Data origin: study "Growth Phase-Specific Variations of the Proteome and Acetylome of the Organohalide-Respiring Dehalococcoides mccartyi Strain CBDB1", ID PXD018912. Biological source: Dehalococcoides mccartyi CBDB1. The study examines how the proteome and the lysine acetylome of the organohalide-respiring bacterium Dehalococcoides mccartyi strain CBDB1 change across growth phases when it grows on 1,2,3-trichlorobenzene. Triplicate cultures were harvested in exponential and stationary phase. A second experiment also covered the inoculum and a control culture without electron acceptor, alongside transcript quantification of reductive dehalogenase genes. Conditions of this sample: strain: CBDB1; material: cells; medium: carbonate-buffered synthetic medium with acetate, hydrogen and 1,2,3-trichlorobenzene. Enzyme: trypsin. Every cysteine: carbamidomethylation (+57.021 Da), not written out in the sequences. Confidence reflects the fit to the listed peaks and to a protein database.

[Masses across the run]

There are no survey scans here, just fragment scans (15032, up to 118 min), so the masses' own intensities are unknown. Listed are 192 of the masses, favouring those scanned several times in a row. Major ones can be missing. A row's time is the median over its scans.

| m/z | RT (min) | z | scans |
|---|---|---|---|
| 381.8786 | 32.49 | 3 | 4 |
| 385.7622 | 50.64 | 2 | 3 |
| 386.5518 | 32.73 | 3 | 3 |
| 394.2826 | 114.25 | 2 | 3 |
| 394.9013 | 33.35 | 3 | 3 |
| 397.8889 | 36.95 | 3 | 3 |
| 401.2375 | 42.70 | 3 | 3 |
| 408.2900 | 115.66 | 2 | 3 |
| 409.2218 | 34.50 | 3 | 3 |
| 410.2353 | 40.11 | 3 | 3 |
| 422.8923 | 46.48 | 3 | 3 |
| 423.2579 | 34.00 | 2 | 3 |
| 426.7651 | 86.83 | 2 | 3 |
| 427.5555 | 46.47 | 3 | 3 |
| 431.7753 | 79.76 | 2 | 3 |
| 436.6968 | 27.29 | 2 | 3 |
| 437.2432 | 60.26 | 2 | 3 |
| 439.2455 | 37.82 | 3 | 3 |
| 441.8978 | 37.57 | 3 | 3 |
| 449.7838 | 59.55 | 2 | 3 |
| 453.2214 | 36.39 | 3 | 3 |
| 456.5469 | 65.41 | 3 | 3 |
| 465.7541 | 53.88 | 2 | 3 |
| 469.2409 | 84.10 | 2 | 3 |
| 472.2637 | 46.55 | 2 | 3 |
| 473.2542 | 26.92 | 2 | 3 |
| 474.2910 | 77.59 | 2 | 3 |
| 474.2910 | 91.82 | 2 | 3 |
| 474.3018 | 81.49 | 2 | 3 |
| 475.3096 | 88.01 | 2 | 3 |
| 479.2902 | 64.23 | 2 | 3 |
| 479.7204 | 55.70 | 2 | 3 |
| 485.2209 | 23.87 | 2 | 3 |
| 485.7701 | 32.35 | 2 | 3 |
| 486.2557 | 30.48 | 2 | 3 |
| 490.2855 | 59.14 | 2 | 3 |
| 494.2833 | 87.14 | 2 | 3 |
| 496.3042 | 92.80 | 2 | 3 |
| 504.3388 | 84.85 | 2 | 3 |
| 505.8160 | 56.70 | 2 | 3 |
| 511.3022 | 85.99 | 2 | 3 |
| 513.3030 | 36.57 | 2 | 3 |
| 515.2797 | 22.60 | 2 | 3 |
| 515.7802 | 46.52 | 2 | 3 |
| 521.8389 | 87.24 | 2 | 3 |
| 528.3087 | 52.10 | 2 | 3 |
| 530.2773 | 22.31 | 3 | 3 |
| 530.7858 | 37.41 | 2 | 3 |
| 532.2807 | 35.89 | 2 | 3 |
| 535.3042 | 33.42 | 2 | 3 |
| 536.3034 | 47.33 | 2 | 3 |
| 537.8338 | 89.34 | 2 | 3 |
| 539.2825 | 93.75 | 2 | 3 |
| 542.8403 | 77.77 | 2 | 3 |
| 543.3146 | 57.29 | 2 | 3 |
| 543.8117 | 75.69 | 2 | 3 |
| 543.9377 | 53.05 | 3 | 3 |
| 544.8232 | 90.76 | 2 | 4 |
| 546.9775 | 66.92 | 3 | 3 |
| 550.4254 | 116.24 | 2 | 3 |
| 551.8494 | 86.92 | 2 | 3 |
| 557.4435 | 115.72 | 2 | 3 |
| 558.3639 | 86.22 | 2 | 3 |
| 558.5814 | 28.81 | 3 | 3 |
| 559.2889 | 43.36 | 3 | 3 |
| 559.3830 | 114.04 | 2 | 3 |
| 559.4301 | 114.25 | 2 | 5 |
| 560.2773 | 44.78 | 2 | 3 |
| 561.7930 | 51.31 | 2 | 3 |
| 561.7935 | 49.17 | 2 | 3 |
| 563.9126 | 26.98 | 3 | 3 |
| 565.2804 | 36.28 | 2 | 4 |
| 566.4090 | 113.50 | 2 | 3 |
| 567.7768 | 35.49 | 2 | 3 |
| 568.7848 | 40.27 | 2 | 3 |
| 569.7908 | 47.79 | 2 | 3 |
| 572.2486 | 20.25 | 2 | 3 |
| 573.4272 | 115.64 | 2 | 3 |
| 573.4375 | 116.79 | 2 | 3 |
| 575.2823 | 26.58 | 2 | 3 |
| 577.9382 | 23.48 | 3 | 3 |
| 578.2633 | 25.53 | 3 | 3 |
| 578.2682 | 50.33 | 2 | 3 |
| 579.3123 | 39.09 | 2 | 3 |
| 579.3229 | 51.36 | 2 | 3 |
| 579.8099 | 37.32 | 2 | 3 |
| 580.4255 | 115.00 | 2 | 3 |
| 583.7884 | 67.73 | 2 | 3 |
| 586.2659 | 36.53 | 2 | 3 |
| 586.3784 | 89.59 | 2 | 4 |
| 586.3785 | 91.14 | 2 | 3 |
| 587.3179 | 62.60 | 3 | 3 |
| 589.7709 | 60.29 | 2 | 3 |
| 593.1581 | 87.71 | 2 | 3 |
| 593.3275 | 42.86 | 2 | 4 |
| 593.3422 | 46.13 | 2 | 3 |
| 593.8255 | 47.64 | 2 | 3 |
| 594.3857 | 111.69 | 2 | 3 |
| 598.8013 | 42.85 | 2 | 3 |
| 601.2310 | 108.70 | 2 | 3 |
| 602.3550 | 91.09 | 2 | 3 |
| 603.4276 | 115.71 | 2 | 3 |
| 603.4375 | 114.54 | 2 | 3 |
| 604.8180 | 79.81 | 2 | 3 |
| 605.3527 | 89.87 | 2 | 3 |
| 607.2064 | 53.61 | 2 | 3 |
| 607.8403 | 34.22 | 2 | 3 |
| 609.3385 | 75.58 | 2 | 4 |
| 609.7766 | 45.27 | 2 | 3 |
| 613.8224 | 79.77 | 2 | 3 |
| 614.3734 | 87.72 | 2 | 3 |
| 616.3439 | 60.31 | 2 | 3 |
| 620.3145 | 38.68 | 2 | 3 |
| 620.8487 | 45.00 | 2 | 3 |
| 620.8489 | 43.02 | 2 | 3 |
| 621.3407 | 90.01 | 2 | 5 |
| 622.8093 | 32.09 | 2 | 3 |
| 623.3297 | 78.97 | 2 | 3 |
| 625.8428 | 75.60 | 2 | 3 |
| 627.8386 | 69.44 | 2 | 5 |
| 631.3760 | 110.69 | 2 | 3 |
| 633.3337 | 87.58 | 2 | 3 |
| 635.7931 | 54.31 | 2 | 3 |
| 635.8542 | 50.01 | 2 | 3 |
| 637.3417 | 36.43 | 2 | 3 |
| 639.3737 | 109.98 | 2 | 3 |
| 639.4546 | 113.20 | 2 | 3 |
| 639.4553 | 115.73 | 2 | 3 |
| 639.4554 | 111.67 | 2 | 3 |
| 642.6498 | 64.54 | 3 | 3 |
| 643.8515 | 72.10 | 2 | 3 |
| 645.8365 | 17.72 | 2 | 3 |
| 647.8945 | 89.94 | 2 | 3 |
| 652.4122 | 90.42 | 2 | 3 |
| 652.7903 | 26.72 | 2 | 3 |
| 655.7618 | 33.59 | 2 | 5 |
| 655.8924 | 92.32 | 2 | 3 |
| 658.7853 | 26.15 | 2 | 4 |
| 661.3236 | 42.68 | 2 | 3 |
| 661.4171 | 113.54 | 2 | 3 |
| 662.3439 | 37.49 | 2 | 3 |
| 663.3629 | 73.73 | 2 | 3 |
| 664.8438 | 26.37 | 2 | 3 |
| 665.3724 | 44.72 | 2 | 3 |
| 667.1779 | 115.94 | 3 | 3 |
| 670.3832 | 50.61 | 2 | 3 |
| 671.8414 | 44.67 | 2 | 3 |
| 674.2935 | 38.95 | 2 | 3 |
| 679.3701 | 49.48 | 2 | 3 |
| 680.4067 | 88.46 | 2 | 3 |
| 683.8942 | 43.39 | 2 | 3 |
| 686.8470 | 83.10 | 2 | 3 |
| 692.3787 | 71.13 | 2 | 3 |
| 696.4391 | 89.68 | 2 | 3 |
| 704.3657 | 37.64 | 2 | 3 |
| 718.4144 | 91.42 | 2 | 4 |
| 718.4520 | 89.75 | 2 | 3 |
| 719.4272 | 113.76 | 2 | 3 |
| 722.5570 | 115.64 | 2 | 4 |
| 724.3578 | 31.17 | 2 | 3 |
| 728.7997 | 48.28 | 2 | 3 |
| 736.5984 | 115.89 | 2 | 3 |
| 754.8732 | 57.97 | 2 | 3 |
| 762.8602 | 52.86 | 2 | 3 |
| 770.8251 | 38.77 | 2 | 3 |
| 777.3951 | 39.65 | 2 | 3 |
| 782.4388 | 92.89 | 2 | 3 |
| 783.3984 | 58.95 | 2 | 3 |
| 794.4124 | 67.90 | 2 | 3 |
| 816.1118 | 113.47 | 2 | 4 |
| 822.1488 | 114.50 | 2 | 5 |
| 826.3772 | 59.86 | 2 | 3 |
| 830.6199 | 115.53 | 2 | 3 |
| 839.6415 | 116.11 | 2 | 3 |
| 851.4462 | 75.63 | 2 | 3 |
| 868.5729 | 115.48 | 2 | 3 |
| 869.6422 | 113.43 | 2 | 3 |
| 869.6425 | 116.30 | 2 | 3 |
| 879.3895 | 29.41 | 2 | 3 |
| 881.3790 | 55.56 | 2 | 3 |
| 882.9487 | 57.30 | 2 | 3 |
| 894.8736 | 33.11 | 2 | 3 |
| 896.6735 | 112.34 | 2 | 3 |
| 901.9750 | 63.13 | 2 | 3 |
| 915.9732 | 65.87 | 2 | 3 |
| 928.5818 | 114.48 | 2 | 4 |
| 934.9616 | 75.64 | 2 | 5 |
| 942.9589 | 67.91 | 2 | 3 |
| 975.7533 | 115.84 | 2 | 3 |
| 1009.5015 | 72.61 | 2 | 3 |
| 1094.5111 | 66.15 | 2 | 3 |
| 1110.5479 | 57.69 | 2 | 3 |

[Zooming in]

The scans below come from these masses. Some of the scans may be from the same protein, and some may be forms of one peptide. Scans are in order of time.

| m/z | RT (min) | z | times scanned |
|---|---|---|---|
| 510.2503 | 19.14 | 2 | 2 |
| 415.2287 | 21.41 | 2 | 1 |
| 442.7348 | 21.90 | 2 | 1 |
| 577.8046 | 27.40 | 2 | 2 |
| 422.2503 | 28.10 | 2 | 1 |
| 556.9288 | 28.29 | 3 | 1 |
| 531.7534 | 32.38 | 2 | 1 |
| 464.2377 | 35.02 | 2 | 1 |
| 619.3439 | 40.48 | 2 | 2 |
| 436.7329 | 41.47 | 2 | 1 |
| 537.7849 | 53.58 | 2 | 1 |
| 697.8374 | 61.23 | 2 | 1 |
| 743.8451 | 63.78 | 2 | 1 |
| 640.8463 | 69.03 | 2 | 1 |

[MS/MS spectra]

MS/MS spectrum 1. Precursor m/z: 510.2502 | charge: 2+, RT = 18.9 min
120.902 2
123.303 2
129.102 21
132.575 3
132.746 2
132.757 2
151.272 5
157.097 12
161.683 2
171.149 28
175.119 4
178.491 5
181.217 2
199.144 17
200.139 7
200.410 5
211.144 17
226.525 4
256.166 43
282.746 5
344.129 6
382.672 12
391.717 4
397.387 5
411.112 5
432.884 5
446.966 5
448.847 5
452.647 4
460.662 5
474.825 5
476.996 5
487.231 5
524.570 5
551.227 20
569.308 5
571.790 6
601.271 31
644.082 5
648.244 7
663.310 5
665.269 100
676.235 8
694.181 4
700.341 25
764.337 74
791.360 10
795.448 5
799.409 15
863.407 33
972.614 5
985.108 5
Candidate sequences:
#1 GVVVNDNM[Oxidation]R, probability 99%
Fragment matches: {"y1+": 175.119, "y4+": 551.227, "y5+": 665.269, "y6+": 764.337, "y6++": 382.672, "y7+": 863.407, "b2+": 157.097, "b3+": 256.166, "y5-CH4SO+": 601.271, "y5-NH3+": 648.244, "y6-CH4SO+": 700.341, "y7-CH4SO+": 799.409, "a2+": 129.102, "int(VV-CO)": 171.149, "int(VV)": 199.144}

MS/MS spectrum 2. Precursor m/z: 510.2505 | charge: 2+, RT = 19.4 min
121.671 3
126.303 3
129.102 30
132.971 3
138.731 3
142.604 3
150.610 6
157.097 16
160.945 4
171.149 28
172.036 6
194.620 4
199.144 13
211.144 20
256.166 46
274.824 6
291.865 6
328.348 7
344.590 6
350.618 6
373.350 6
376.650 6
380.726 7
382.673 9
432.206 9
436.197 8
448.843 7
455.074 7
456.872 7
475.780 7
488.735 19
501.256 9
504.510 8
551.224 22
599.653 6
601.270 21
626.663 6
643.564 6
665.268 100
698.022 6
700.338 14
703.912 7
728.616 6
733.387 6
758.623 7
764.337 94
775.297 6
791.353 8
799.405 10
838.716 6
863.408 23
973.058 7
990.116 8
The same precursor as scan 1. The peaks in common include scan 1's b2+, b3+, y4+, y5+, y6+, y6++ and y7+.
Candidate sequences:
#1 GVVVNDNM[Oxidation]R, probability 99%
Fragment matches: {"y3+": 436.197, "y4+": 551.224, "y5+": 665.268, "y6+": 764.337, "y6++": 382.673, "y7+": 863.408, "y7++": 432.206, "b2+": 157.097, "b3+": 256.166, "y5-CH4SO+": 601.270, "y6-CH4SO+": 700.338, "y7-CH4SO+": 799.405, "a2+": 129.102, "int(VV-CO)": 171.149, "int(VV)": 199.144}

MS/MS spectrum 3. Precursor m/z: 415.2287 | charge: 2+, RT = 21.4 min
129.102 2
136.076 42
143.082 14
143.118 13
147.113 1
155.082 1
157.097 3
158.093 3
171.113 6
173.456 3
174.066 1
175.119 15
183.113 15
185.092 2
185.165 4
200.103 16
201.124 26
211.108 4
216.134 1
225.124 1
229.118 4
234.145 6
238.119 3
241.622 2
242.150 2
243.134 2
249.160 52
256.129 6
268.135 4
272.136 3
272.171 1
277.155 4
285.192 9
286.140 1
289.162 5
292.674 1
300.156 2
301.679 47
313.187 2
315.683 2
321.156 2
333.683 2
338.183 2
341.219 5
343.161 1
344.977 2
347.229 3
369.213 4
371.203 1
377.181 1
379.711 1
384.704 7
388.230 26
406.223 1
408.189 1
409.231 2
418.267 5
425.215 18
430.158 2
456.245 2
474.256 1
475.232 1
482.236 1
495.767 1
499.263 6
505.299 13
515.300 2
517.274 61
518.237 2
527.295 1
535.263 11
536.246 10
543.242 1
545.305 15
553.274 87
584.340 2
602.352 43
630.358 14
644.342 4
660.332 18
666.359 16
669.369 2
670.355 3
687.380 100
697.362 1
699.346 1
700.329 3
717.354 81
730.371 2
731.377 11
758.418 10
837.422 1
Candidate sequences:
#1 AAGLEVNR, probability 99%
Fragment matches: {"y1+": 175.119, "y2+": 289.162, "y3+": 388.230, "y4+": 517.274, "y5+": 630.358, "y5++": 315.683, "y6+": 687.380, "y7+": 758.418, "y7++": 379.711, "b2+": 143.082, "b3+": 200.103, "b4+": 313.187, "y1-NH3+": 158.093, "y2-NH3+": 272.136, "y3-NH3+": 371.203, "y4-H2O+": 499.263, "y6-H2O+": 669.369, "y6-NH3+": 670.355, "a4+": 285.192, "parent-H2O++": 406.223, "int(AGL)": 242.150, "int(GLE)": 300.156, "int(EVN)": 343.161, "int(LEVN)": 456.245}

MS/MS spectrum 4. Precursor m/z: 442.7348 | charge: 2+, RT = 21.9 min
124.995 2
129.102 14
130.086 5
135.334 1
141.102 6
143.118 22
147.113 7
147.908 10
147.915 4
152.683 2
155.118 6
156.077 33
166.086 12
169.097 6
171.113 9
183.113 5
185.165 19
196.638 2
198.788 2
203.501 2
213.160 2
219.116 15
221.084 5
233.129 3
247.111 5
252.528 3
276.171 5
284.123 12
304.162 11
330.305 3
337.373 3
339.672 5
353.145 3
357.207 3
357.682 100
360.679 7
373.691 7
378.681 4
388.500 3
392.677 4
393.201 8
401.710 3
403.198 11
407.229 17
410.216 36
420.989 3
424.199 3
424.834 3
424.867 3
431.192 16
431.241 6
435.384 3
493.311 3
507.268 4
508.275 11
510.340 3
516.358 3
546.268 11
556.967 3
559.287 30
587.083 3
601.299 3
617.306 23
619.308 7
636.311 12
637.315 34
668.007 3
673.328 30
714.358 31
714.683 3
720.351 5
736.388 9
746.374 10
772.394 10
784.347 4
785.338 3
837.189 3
Candidate sequences:
#1 VAPADFKH, probability 98%
Fragment matches: {"y1+": 156.077, "y3+": 431.241, "y4+": 546.268, "y5+": 617.306, "y6+": 714.358, "y6++": 357.682, "y7++": 393.201, "b2+": 171.113, "b6+": 601.299, "a2+": 143.118, "int(PAD)": 284.123, "int(PADF)": 431.192, "int(PADFK)": 559.287}
Probable co-eluting peptide: M[Oxidation]VETPYK, charge 2, m/z 442.22; its peaks: y1+ 147.113, b2+ 247.111, y3+ 407.229, y4+ 508.275, y5+ 637.315, y6+ 736.388

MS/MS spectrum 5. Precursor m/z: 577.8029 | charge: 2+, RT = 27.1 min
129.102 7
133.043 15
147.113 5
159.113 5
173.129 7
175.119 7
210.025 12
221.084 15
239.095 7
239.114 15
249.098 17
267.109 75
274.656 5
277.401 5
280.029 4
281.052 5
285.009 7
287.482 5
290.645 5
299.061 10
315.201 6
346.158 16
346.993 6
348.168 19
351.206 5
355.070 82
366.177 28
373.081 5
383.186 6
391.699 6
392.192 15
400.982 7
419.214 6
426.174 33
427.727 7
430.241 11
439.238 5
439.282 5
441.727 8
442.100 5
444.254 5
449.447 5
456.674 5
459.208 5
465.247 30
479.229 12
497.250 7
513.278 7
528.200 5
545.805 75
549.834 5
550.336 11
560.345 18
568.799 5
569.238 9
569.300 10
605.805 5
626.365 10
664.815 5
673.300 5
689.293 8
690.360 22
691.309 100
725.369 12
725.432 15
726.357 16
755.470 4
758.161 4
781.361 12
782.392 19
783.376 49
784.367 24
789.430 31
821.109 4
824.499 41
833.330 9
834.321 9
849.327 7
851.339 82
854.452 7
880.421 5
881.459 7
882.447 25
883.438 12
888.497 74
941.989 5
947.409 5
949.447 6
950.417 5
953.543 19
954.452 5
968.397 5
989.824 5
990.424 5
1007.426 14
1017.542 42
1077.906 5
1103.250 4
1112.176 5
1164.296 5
Candidate sequences:
#1 HEVVIM[Oxidation]PASR, probability 99%
Fragment matches: {"y1+": 175.119, "y4+": 430.241, "y6+": 690.360, "y7+": 789.430, "y8+": 888.497, "y9+": 1017.542, "b2+": 267.109, "b3+": 366.177, "b4+": 465.247, "b6+": 725.369, "y5-CH4SO+": 513.278, "y6-CH4SO+": 626.365, "y7-CH4SO+": 725.432, "y8-CH4SO+": 824.499, "y9-CH4SO+": 953.543, "b2-H2O+": 249.098, "b3-H2O+": 348.168, "a2+": 239.114, "parent-CH4SO++": 545.805, "parent-H2O++": 568.799}

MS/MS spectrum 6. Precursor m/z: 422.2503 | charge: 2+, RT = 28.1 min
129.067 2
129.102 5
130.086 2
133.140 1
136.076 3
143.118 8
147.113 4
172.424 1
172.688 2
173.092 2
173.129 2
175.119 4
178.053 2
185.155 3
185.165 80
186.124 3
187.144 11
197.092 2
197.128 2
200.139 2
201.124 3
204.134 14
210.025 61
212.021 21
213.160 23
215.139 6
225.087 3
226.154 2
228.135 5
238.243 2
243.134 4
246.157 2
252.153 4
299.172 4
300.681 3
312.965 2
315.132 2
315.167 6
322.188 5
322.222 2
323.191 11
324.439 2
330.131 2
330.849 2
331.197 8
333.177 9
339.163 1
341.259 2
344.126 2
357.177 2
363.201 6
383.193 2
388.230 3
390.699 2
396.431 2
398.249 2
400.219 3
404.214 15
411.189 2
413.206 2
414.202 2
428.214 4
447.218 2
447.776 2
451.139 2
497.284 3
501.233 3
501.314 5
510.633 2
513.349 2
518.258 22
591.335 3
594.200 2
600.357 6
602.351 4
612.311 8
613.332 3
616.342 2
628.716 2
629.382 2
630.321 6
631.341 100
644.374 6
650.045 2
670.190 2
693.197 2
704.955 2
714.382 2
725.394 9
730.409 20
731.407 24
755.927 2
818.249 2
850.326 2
Candidate sequences:
#1 LVLNAEGK, probability 99%
Fragment matches: {"y1+": 147.113, "y2+": 204.134, "y3+": 333.177, "y4+": 404.214, "y5+": 518.258, "y6+": 631.341, "y7+": 730.409, "b2+": 213.160, "y1-H2O+": 129.102, "y1-NH3+": 130.086, "y2-H2O+": 186.124, "y3-H2O+": 315.167, "y5-NH3+": 501.233, "y6-H2O+": 613.332, "a2+": 185.165, "int(LN-CO)": 200.139, "int(LN)": 228.135, "int(LNA)": 299.172, "int(NAE)": 315.132, "int(LNAE)": 428.214}

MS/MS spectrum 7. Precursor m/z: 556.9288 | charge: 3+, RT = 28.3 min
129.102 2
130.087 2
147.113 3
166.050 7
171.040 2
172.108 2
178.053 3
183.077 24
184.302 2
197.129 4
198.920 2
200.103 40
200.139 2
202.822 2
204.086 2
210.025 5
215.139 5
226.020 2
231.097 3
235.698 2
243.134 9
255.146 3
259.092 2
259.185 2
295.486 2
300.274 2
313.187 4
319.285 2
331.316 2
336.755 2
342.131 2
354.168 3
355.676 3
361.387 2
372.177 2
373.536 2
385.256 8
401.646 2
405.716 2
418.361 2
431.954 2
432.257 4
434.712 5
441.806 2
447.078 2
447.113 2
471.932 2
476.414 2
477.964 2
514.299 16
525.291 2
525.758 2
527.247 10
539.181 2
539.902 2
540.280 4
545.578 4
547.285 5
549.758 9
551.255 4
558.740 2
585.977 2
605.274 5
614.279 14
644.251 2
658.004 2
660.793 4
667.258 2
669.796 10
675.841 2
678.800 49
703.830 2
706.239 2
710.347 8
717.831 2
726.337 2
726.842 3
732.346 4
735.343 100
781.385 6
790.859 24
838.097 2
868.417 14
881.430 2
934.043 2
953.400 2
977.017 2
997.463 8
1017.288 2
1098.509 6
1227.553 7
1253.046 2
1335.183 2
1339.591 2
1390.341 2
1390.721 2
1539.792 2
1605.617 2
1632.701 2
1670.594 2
Candidate sequences: unknown

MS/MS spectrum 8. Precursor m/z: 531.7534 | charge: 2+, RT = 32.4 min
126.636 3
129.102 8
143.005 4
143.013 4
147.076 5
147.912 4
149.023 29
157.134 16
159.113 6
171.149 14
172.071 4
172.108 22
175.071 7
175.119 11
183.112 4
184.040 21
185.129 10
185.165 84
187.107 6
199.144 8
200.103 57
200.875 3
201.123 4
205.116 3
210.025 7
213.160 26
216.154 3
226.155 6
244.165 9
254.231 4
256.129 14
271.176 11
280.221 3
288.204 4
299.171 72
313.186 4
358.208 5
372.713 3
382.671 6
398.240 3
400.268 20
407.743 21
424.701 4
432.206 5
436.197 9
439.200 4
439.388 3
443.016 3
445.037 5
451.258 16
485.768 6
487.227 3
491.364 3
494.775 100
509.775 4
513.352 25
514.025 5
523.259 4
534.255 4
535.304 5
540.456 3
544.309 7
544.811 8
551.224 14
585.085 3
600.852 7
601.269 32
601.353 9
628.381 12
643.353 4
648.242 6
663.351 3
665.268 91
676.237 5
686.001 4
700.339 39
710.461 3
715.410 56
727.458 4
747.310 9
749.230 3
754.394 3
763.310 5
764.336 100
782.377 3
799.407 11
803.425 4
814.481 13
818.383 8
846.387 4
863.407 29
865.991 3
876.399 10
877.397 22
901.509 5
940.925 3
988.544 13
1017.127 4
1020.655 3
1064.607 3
Relative to scan 2, this peptide measures about 43.01 Da heavier. The peaks in common include that scan's y3+, y4+, y5+, y6+, y6++, y7+ and y7++. Moved by the same mass: that scan's b2+ to 200.103, b3+ to 299.171.
Candidate sequences:
#1 [Carbamyl]-GVVVNDNM[Oxidation]R, probability 80%
Fragment matches: {"y1+": 175.119, "y3+": 436.197, "y4+": 551.224, "y5+": 665.268, "y6+": 764.336, "y6++": 382.671, "y7+": 863.407, "y7++": 432.206, "b2+": 200.103, "b3+": 299.171, "b4+": 398.240, "y4-CH4SO+": 487.227, "y5-CH4SO+": 601.269, "y5-NH3+": 648.242, "y6-CH4SO+": 700.339, "y6-NH3+": 747.310, "y7-CH4SO+": 799.407, "a2+": 172.108, "a3+": 271.176, "int(VVN)": 313.186}

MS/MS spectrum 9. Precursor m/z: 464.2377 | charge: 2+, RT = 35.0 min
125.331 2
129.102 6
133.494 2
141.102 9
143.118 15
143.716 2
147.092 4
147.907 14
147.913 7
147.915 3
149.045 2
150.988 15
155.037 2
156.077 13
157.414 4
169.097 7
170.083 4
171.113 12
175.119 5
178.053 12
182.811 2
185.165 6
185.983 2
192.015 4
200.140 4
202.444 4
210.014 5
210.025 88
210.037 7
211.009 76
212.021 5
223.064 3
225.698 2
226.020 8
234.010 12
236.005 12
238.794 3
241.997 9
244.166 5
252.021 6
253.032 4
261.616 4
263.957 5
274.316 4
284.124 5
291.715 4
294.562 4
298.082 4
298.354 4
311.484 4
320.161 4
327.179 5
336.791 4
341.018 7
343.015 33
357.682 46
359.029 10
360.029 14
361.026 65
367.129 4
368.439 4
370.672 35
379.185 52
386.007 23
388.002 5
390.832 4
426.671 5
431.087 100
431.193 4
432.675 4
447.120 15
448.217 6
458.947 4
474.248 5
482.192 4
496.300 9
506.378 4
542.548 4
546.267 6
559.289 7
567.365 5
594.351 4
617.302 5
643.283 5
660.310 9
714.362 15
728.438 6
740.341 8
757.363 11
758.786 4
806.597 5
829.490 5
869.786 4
Compared with scan 4, the neutral mass is about 43.01 Da heavier. Shared peaks include that scan's b2+ and y1+. Moved by the same mass, divided by the ion's charge: scan 4's y3+ to 474.248, y5+ to 660.310, y6+ to 757.363, y6++ to 379.185.
Candidate sequences:
#1 VAPADFK[Carbamyl]H, probability 90%
Fragment matches: {"y1+": 156.077, "y2+": 327.179, "y3+": 474.248, "y5+": 660.310, "y6+": 757.363, "y6++": 379.185, "b2+": 171.113, "y5-NH3+": 643.283, "y6-NH3+": 740.341, "y6-NH3++": 370.672, "a2+": 143.118}

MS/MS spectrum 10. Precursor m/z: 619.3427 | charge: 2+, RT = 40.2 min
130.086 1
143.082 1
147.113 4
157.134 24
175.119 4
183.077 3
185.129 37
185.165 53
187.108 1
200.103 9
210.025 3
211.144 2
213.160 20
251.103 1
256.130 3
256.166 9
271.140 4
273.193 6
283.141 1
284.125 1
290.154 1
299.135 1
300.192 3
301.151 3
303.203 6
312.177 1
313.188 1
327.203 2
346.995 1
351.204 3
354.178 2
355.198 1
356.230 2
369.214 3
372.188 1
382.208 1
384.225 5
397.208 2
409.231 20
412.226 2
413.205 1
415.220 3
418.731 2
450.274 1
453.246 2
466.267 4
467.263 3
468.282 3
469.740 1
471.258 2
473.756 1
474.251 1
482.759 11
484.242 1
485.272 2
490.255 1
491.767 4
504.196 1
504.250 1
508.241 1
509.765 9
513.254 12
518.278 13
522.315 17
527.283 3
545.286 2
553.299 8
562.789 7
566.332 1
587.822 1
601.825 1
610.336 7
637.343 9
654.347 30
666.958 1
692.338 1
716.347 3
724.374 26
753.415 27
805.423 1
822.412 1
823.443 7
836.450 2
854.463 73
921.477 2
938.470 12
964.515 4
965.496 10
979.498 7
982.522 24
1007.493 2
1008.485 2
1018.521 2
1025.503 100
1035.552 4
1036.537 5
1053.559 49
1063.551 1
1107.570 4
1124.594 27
Candidate sequences:
#1 IAAQTVTSYGVK, probability 99%
Fragment matches: {"y1+": 147.113, "y3+": 303.203, "y4+": 466.267, "y5+": 553.299, "y6+": 654.347, "y7+": 753.415, "y8+": 854.463, "y9+": 982.522, "y9++": 491.767, "y10+": 1053.559, "y10++": 527.283, "y11+": 1124.594, "b2+": 185.129, "b3+": 256.166, "b4+": 384.225, "b5+": 485.272, "y1-NH3+": 130.086, "y8-H2O+": 836.450, "y8-H2O++": 418.731, "y9-H2O+": 964.515, "y9-NH3+": 965.496, "y9-H2O++": 482.759, "y10-H2O+": 1035.552, "y10-NH3+": 1036.537, "y10-H2O++": 518.278, "y11-NH3+": 1107.570, "b5-H2O+": 467.263, "b6-H2O+": 566.332, "a2+": 157.134, "a4+": 356.230, "parent-H2O++": 610.336, "int(AA)": 143.082, "int(AQ)": 200.103, "int(SY)": 251.103, "int(AAQ)": 271.140, "int(AQT-H2O)": 283.141, "int(AQT)": 301.151, "int(AAQT)": 372.188}

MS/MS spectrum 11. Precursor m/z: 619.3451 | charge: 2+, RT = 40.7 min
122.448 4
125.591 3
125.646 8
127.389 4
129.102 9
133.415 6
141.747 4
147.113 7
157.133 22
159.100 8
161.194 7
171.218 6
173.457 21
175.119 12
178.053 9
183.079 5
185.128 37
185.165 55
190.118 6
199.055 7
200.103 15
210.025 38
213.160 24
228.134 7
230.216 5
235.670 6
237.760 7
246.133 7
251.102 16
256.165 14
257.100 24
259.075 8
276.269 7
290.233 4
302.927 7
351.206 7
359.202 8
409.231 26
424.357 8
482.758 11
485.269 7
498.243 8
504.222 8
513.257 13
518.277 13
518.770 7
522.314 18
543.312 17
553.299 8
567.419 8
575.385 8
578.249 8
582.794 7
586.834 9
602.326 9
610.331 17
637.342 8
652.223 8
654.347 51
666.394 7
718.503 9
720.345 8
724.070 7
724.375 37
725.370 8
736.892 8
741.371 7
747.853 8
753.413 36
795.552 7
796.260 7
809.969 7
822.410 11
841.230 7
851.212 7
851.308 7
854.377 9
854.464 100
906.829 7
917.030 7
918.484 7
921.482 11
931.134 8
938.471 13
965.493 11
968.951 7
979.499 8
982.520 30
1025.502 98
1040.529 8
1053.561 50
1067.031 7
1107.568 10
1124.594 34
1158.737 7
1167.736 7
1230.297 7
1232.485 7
Same precursor as scan 10. Shared peaks include scan 10's y1+, y5+, y6+, y7+, y8+, y9+, y10+ and y11+.
Candidate sequences:
#1 IAAQTVTSYGVK, probability 99%
Fragment matches: {"y1+": 147.113, "y5+": 553.299, "y6+": 654.347, "y7+": 753.413, "y8+": 854.464, "y9+": 982.520, "y10+": 1053.561, "y11+": 1124.594, "b2+": 185.128, "b3+": 256.165, "b5+": 485.269, "y1-H2O+": 129.102, "y9-NH3+": 965.493, "y9-H2O++": 482.758, "y10-H2O++": 518.277, "y10-NH3++": 518.770, "y11-NH3+": 1107.568, "a2+": 157.133, "parent-H2O++": 610.331}

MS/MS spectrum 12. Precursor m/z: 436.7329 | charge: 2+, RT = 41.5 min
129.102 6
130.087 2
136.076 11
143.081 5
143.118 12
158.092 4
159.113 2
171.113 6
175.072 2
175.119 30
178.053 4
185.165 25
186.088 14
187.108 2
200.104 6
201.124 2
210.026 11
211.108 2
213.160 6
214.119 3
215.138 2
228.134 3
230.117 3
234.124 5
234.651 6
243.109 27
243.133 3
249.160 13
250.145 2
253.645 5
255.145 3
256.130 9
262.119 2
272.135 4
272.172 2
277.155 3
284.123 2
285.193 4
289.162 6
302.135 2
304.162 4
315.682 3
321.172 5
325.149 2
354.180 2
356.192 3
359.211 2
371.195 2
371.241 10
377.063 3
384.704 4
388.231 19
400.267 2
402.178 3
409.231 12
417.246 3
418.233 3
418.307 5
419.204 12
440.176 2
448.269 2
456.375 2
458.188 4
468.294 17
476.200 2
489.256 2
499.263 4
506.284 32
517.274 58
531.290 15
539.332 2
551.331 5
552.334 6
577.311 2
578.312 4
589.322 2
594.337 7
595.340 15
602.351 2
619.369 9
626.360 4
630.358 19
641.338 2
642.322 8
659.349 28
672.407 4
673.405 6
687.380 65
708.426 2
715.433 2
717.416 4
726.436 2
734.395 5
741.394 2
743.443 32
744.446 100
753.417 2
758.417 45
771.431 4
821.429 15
Compared with scan 3, this peptide measures about 43.01 Da heavier. The peaks in common include scan 3's y1+, y2+, y3+, y4+, y5+, y5++, y6+ and y7+. Shifted by that mass: that scan's b2+ to 186.088, b3+ to 243.109, b4+ to 356.192.
Candidate sequences:
#1 [Carbamyl]-AAGLEVNR, probability 85%
Fragment matches: {"y1+": 175.119, "y2+": 289.162, "y3+": 388.231, "y4+": 517.274, "y5+": 630.358, "y5++": 315.682, "y6+": 687.380, "y7+": 758.417, "b2+": 186.088, "b3+": 243.109, "b4+": 356.192, "y2-NH3+": 272.135, "y4-H2O+": 499.263, "y7-NH3+": 741.394, "y7-NH3++": 371.195, "a2+": 158.092}

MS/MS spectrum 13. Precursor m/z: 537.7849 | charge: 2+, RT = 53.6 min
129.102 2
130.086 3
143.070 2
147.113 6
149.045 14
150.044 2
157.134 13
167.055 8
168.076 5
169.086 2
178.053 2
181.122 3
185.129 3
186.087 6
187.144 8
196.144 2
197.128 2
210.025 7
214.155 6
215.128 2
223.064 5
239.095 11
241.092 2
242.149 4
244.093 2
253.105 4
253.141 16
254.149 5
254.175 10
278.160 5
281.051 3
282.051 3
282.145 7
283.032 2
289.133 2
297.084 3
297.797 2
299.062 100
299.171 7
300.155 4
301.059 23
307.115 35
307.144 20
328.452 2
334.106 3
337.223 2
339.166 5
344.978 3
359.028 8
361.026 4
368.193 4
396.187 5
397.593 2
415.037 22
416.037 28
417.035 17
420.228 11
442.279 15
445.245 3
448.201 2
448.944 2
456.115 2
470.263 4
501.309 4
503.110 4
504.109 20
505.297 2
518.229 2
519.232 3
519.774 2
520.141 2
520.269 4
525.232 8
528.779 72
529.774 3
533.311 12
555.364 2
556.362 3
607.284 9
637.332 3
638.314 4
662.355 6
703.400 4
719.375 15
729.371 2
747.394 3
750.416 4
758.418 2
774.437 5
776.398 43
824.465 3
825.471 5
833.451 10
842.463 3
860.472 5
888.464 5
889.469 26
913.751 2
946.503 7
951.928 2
Candidate sequences:
#1 QGLGGELLCK, probability 99%
Fragment matches: {"y1+": 147.113, "y2+": 307.144, "y3+": 420.228, "y4+": 533.311, "y5+": 662.355, "y6+": 719.375, "y7+": 776.398, "y8++": 445.245, "y9+": 946.503, "b2+": 186.087, "b3+": 299.171, "y1-H2O+": 129.102, "y1-NH3+": 130.086, "y2-H2O+": 289.133, "b2-H2O+": 168.076, "b3-NH3+": 282.145, "b4-NH3+": 339.166, "b5-NH3+": 396.187, "b6-NH3+": 525.232, "b7-H2O+": 637.332, "b7-NH3+": 638.314, "b8-H2O+": 750.416, "parent-H2O++": 528.779, "int(GGE)": 244.093}
Probable co-eluting peptide: AIDAM[Oxidation]IPIGR, charge 2, m/z 536.79; its peaks: b2+ 185.129, b3+ 300.155, y4+ 442.279, b5+ 518.229, y5+ 555.364, y8+ 888.464

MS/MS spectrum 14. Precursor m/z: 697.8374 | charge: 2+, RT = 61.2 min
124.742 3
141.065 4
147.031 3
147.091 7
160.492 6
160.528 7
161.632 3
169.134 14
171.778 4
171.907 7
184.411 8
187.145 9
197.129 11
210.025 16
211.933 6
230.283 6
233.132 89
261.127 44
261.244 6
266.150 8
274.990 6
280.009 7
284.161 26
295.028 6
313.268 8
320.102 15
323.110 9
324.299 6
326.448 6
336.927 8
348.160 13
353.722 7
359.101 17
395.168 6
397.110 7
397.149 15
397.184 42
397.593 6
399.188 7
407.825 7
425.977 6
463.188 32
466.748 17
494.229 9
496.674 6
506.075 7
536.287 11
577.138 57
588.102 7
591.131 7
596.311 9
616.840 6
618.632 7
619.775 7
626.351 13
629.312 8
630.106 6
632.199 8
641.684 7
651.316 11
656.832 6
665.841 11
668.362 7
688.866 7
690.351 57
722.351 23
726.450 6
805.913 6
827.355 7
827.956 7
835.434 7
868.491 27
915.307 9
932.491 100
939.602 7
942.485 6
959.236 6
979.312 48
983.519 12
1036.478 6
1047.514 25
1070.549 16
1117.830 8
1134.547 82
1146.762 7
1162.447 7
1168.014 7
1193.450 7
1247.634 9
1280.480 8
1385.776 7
Candidate sequences:
#1 M[Oxidation]ISDPIADM[Oxidation]LTR, probability 99%
Fragment matches: {"y4+": 536.287, "y5+": 651.316, "y6+": 722.351, "y7+": 835.434, "y8+": 932.491, "y8++": 466.748, "y9+": 1047.514, "y10+": 1134.547, "y11+": 1247.634, "b2+": 261.127, "b3+": 348.160, "b4+": 463.188, "y8-CH4SO+": 868.491, "y9-CH4SO+": 983.519, "y10-CH4SO+": 1070.549, "b2-CH4SO+": 197.129, "b3-CH4SO+": 284.161, "b4-CH4SO+": 399.188, "a2+": 233.132, "parent-CH4SO++": 665.841}

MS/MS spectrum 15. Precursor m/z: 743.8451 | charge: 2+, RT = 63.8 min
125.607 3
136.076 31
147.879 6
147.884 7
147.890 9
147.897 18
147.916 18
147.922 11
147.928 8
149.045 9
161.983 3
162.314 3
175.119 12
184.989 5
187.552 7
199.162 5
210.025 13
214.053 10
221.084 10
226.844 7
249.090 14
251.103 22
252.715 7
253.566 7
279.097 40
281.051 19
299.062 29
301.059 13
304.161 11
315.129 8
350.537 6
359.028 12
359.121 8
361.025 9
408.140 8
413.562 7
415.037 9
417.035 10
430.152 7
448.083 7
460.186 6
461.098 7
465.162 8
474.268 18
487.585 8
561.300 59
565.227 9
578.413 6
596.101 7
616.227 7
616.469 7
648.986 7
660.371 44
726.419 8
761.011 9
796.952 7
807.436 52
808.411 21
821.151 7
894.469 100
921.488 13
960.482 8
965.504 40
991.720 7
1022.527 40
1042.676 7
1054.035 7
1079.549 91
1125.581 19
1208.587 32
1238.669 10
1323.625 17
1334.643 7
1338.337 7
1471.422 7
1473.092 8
Candidate sequences:
#1 YDEGGASFVSGLER, probability 99%
Fragment matches: {"y1+": 175.119, "y2+": 304.161, "y4+": 474.268, "y5+": 561.300, "y6+": 660.371, "y7+": 807.436, "y8+": 894.469, "y9+": 965.504, "y10+": 1022.527, "y11+": 1079.549, "y12+": 1208.587, "y13+": 1323.625, "b2+": 279.097, "b3+": 408.140, "b4+": 465.162, "a2+": 251.103, "int(EGGA)": 315.129, "int(DEGG)": 359.121, "immonium Y": 136.076}

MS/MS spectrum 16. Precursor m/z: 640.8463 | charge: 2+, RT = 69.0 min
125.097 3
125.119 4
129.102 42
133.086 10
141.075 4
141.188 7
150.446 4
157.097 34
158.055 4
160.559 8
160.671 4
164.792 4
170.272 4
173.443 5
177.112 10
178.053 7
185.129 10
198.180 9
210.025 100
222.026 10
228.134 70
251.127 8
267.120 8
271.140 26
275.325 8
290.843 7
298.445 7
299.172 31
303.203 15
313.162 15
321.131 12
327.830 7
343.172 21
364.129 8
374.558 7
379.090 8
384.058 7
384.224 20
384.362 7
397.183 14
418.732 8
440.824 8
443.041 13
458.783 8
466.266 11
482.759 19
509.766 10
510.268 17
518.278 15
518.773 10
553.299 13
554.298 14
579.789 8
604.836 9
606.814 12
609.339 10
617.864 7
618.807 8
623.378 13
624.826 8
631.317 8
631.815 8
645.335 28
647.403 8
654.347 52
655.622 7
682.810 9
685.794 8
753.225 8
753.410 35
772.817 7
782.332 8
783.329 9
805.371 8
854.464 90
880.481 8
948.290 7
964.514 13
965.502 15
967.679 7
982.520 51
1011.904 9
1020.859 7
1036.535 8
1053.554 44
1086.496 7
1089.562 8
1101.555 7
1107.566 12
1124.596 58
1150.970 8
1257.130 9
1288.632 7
Relative to scan 11, the neutral mass is about 43.00 Da heavier. The peaks in common include scan 11's y5+, y6+, y7+, y8+, y9+, y10+ and y11+. Shifted by that mass: scan 11's b2+ to 228.134, b3+ to 299.172.
Candidate sequences:
#1 [Carbamyl]-IAAQTVTSYGVK, probability 80%
Fragment matches: {"y3+": 303.203, "y4+": 466.266, "y5+": 553.299, "y6+": 654.347, "y7+": 753.410, "y8+": 854.464, "y9+": 982.520, "y10+": 1053.554, "y11+": 1124.596, "b1+": 157.097, "b2+": 228.134, "b3+": 299.172, "y8-H2O++": 418.732, "y9-H2O+": 964.514, "y9-NH3+": 965.502, "y9-H2O++": 482.759, "y10-NH3+": 1036.535, "y10-H2O++": 518.278, "y10-NH3++": 518.773, "y11-NH3+": 1107.566, "b5-H2O+": 510.268, "b6-H2O+": 609.339, "a1+": 129.102, "int(AAQ)": 271.140}

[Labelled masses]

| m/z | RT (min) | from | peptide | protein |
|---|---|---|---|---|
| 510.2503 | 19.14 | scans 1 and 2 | GVVVNDNM[Oxidation]R | Pyridine nucleotide-disulfide oxidoreductase family protein (A0A916KMQ1) |
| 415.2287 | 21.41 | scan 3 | AAGLEVNR | Pyridine nucleotide-disulfide oxidoreductase family protein (A0A916KMQ1) |
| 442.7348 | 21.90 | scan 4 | VAPADFKH | Pyridine nucleotide-disulfide oxidoreductase family protein (A0A916KMQ1) |
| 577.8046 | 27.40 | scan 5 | HEVVIM[Oxidation]PASR | rpsH |
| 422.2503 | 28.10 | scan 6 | LVLNAEGK | Pyridine nucleotide-disulfide oxidoreductase family protein (A0A916KMQ1) |
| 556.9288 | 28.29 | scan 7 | unknown | - |
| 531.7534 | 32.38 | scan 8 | [Carbamyl]-GVVVNDNM[Oxidation]R (uncertain) | Pyridine nucleotide-disulfide oxidoreductase family protein (A0A916KMQ1), if the peptide is right |
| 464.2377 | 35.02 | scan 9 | VAPADFK[Carbamyl]H | Pyridine nucleotide-disulfide oxidoreductase family protein (A0A916KMQ1) |
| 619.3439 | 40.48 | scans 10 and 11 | IAAQTVTSYGVK | Pyridine nucleotide-disulfide oxidoreductase family protein (A0A916KMQ1) |
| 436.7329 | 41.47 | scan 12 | [Carbamyl]-AAGLEVNR | Pyridine nucleotide-disulfide oxidoreductase family protein (A0A916KMQ1) |
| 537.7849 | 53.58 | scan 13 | QGLGGELLCK | rpsH |
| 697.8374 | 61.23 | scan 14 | M[Oxidation]ISDPIADM[Oxidation]LTR | rpsH |
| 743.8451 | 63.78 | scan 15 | YDEGGASFVSGLER | rpsH |
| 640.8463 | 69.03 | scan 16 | [Carbamyl]-IAAQTVTSYGVK (uncertain) | Pyridine nucleotide-disulfide oxidoreductase family protein (A0A916KMQ1), if the peptide is right |

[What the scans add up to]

- Scans 1, 2, 3, 4, 6, 9, 10, 11 and 12: 5 peptides of Pyridine nucleotide-disulfide oxidoreductase family protein (cbdbA1059, A0A916KMQ1). These scans cover residues 192-203, 250-266, 361-368 and 428-435 of its 435 residues. Scans 8 and 16 may belong here too.
- Scans 5, 13, 14 and 15: 4 peptides of Small ribosomal subunit protein uS8 (rpsH, Q3ZZL0). These scans cover residues 1-12, 21-30, 65-78 and 120-129 of its 131 residues.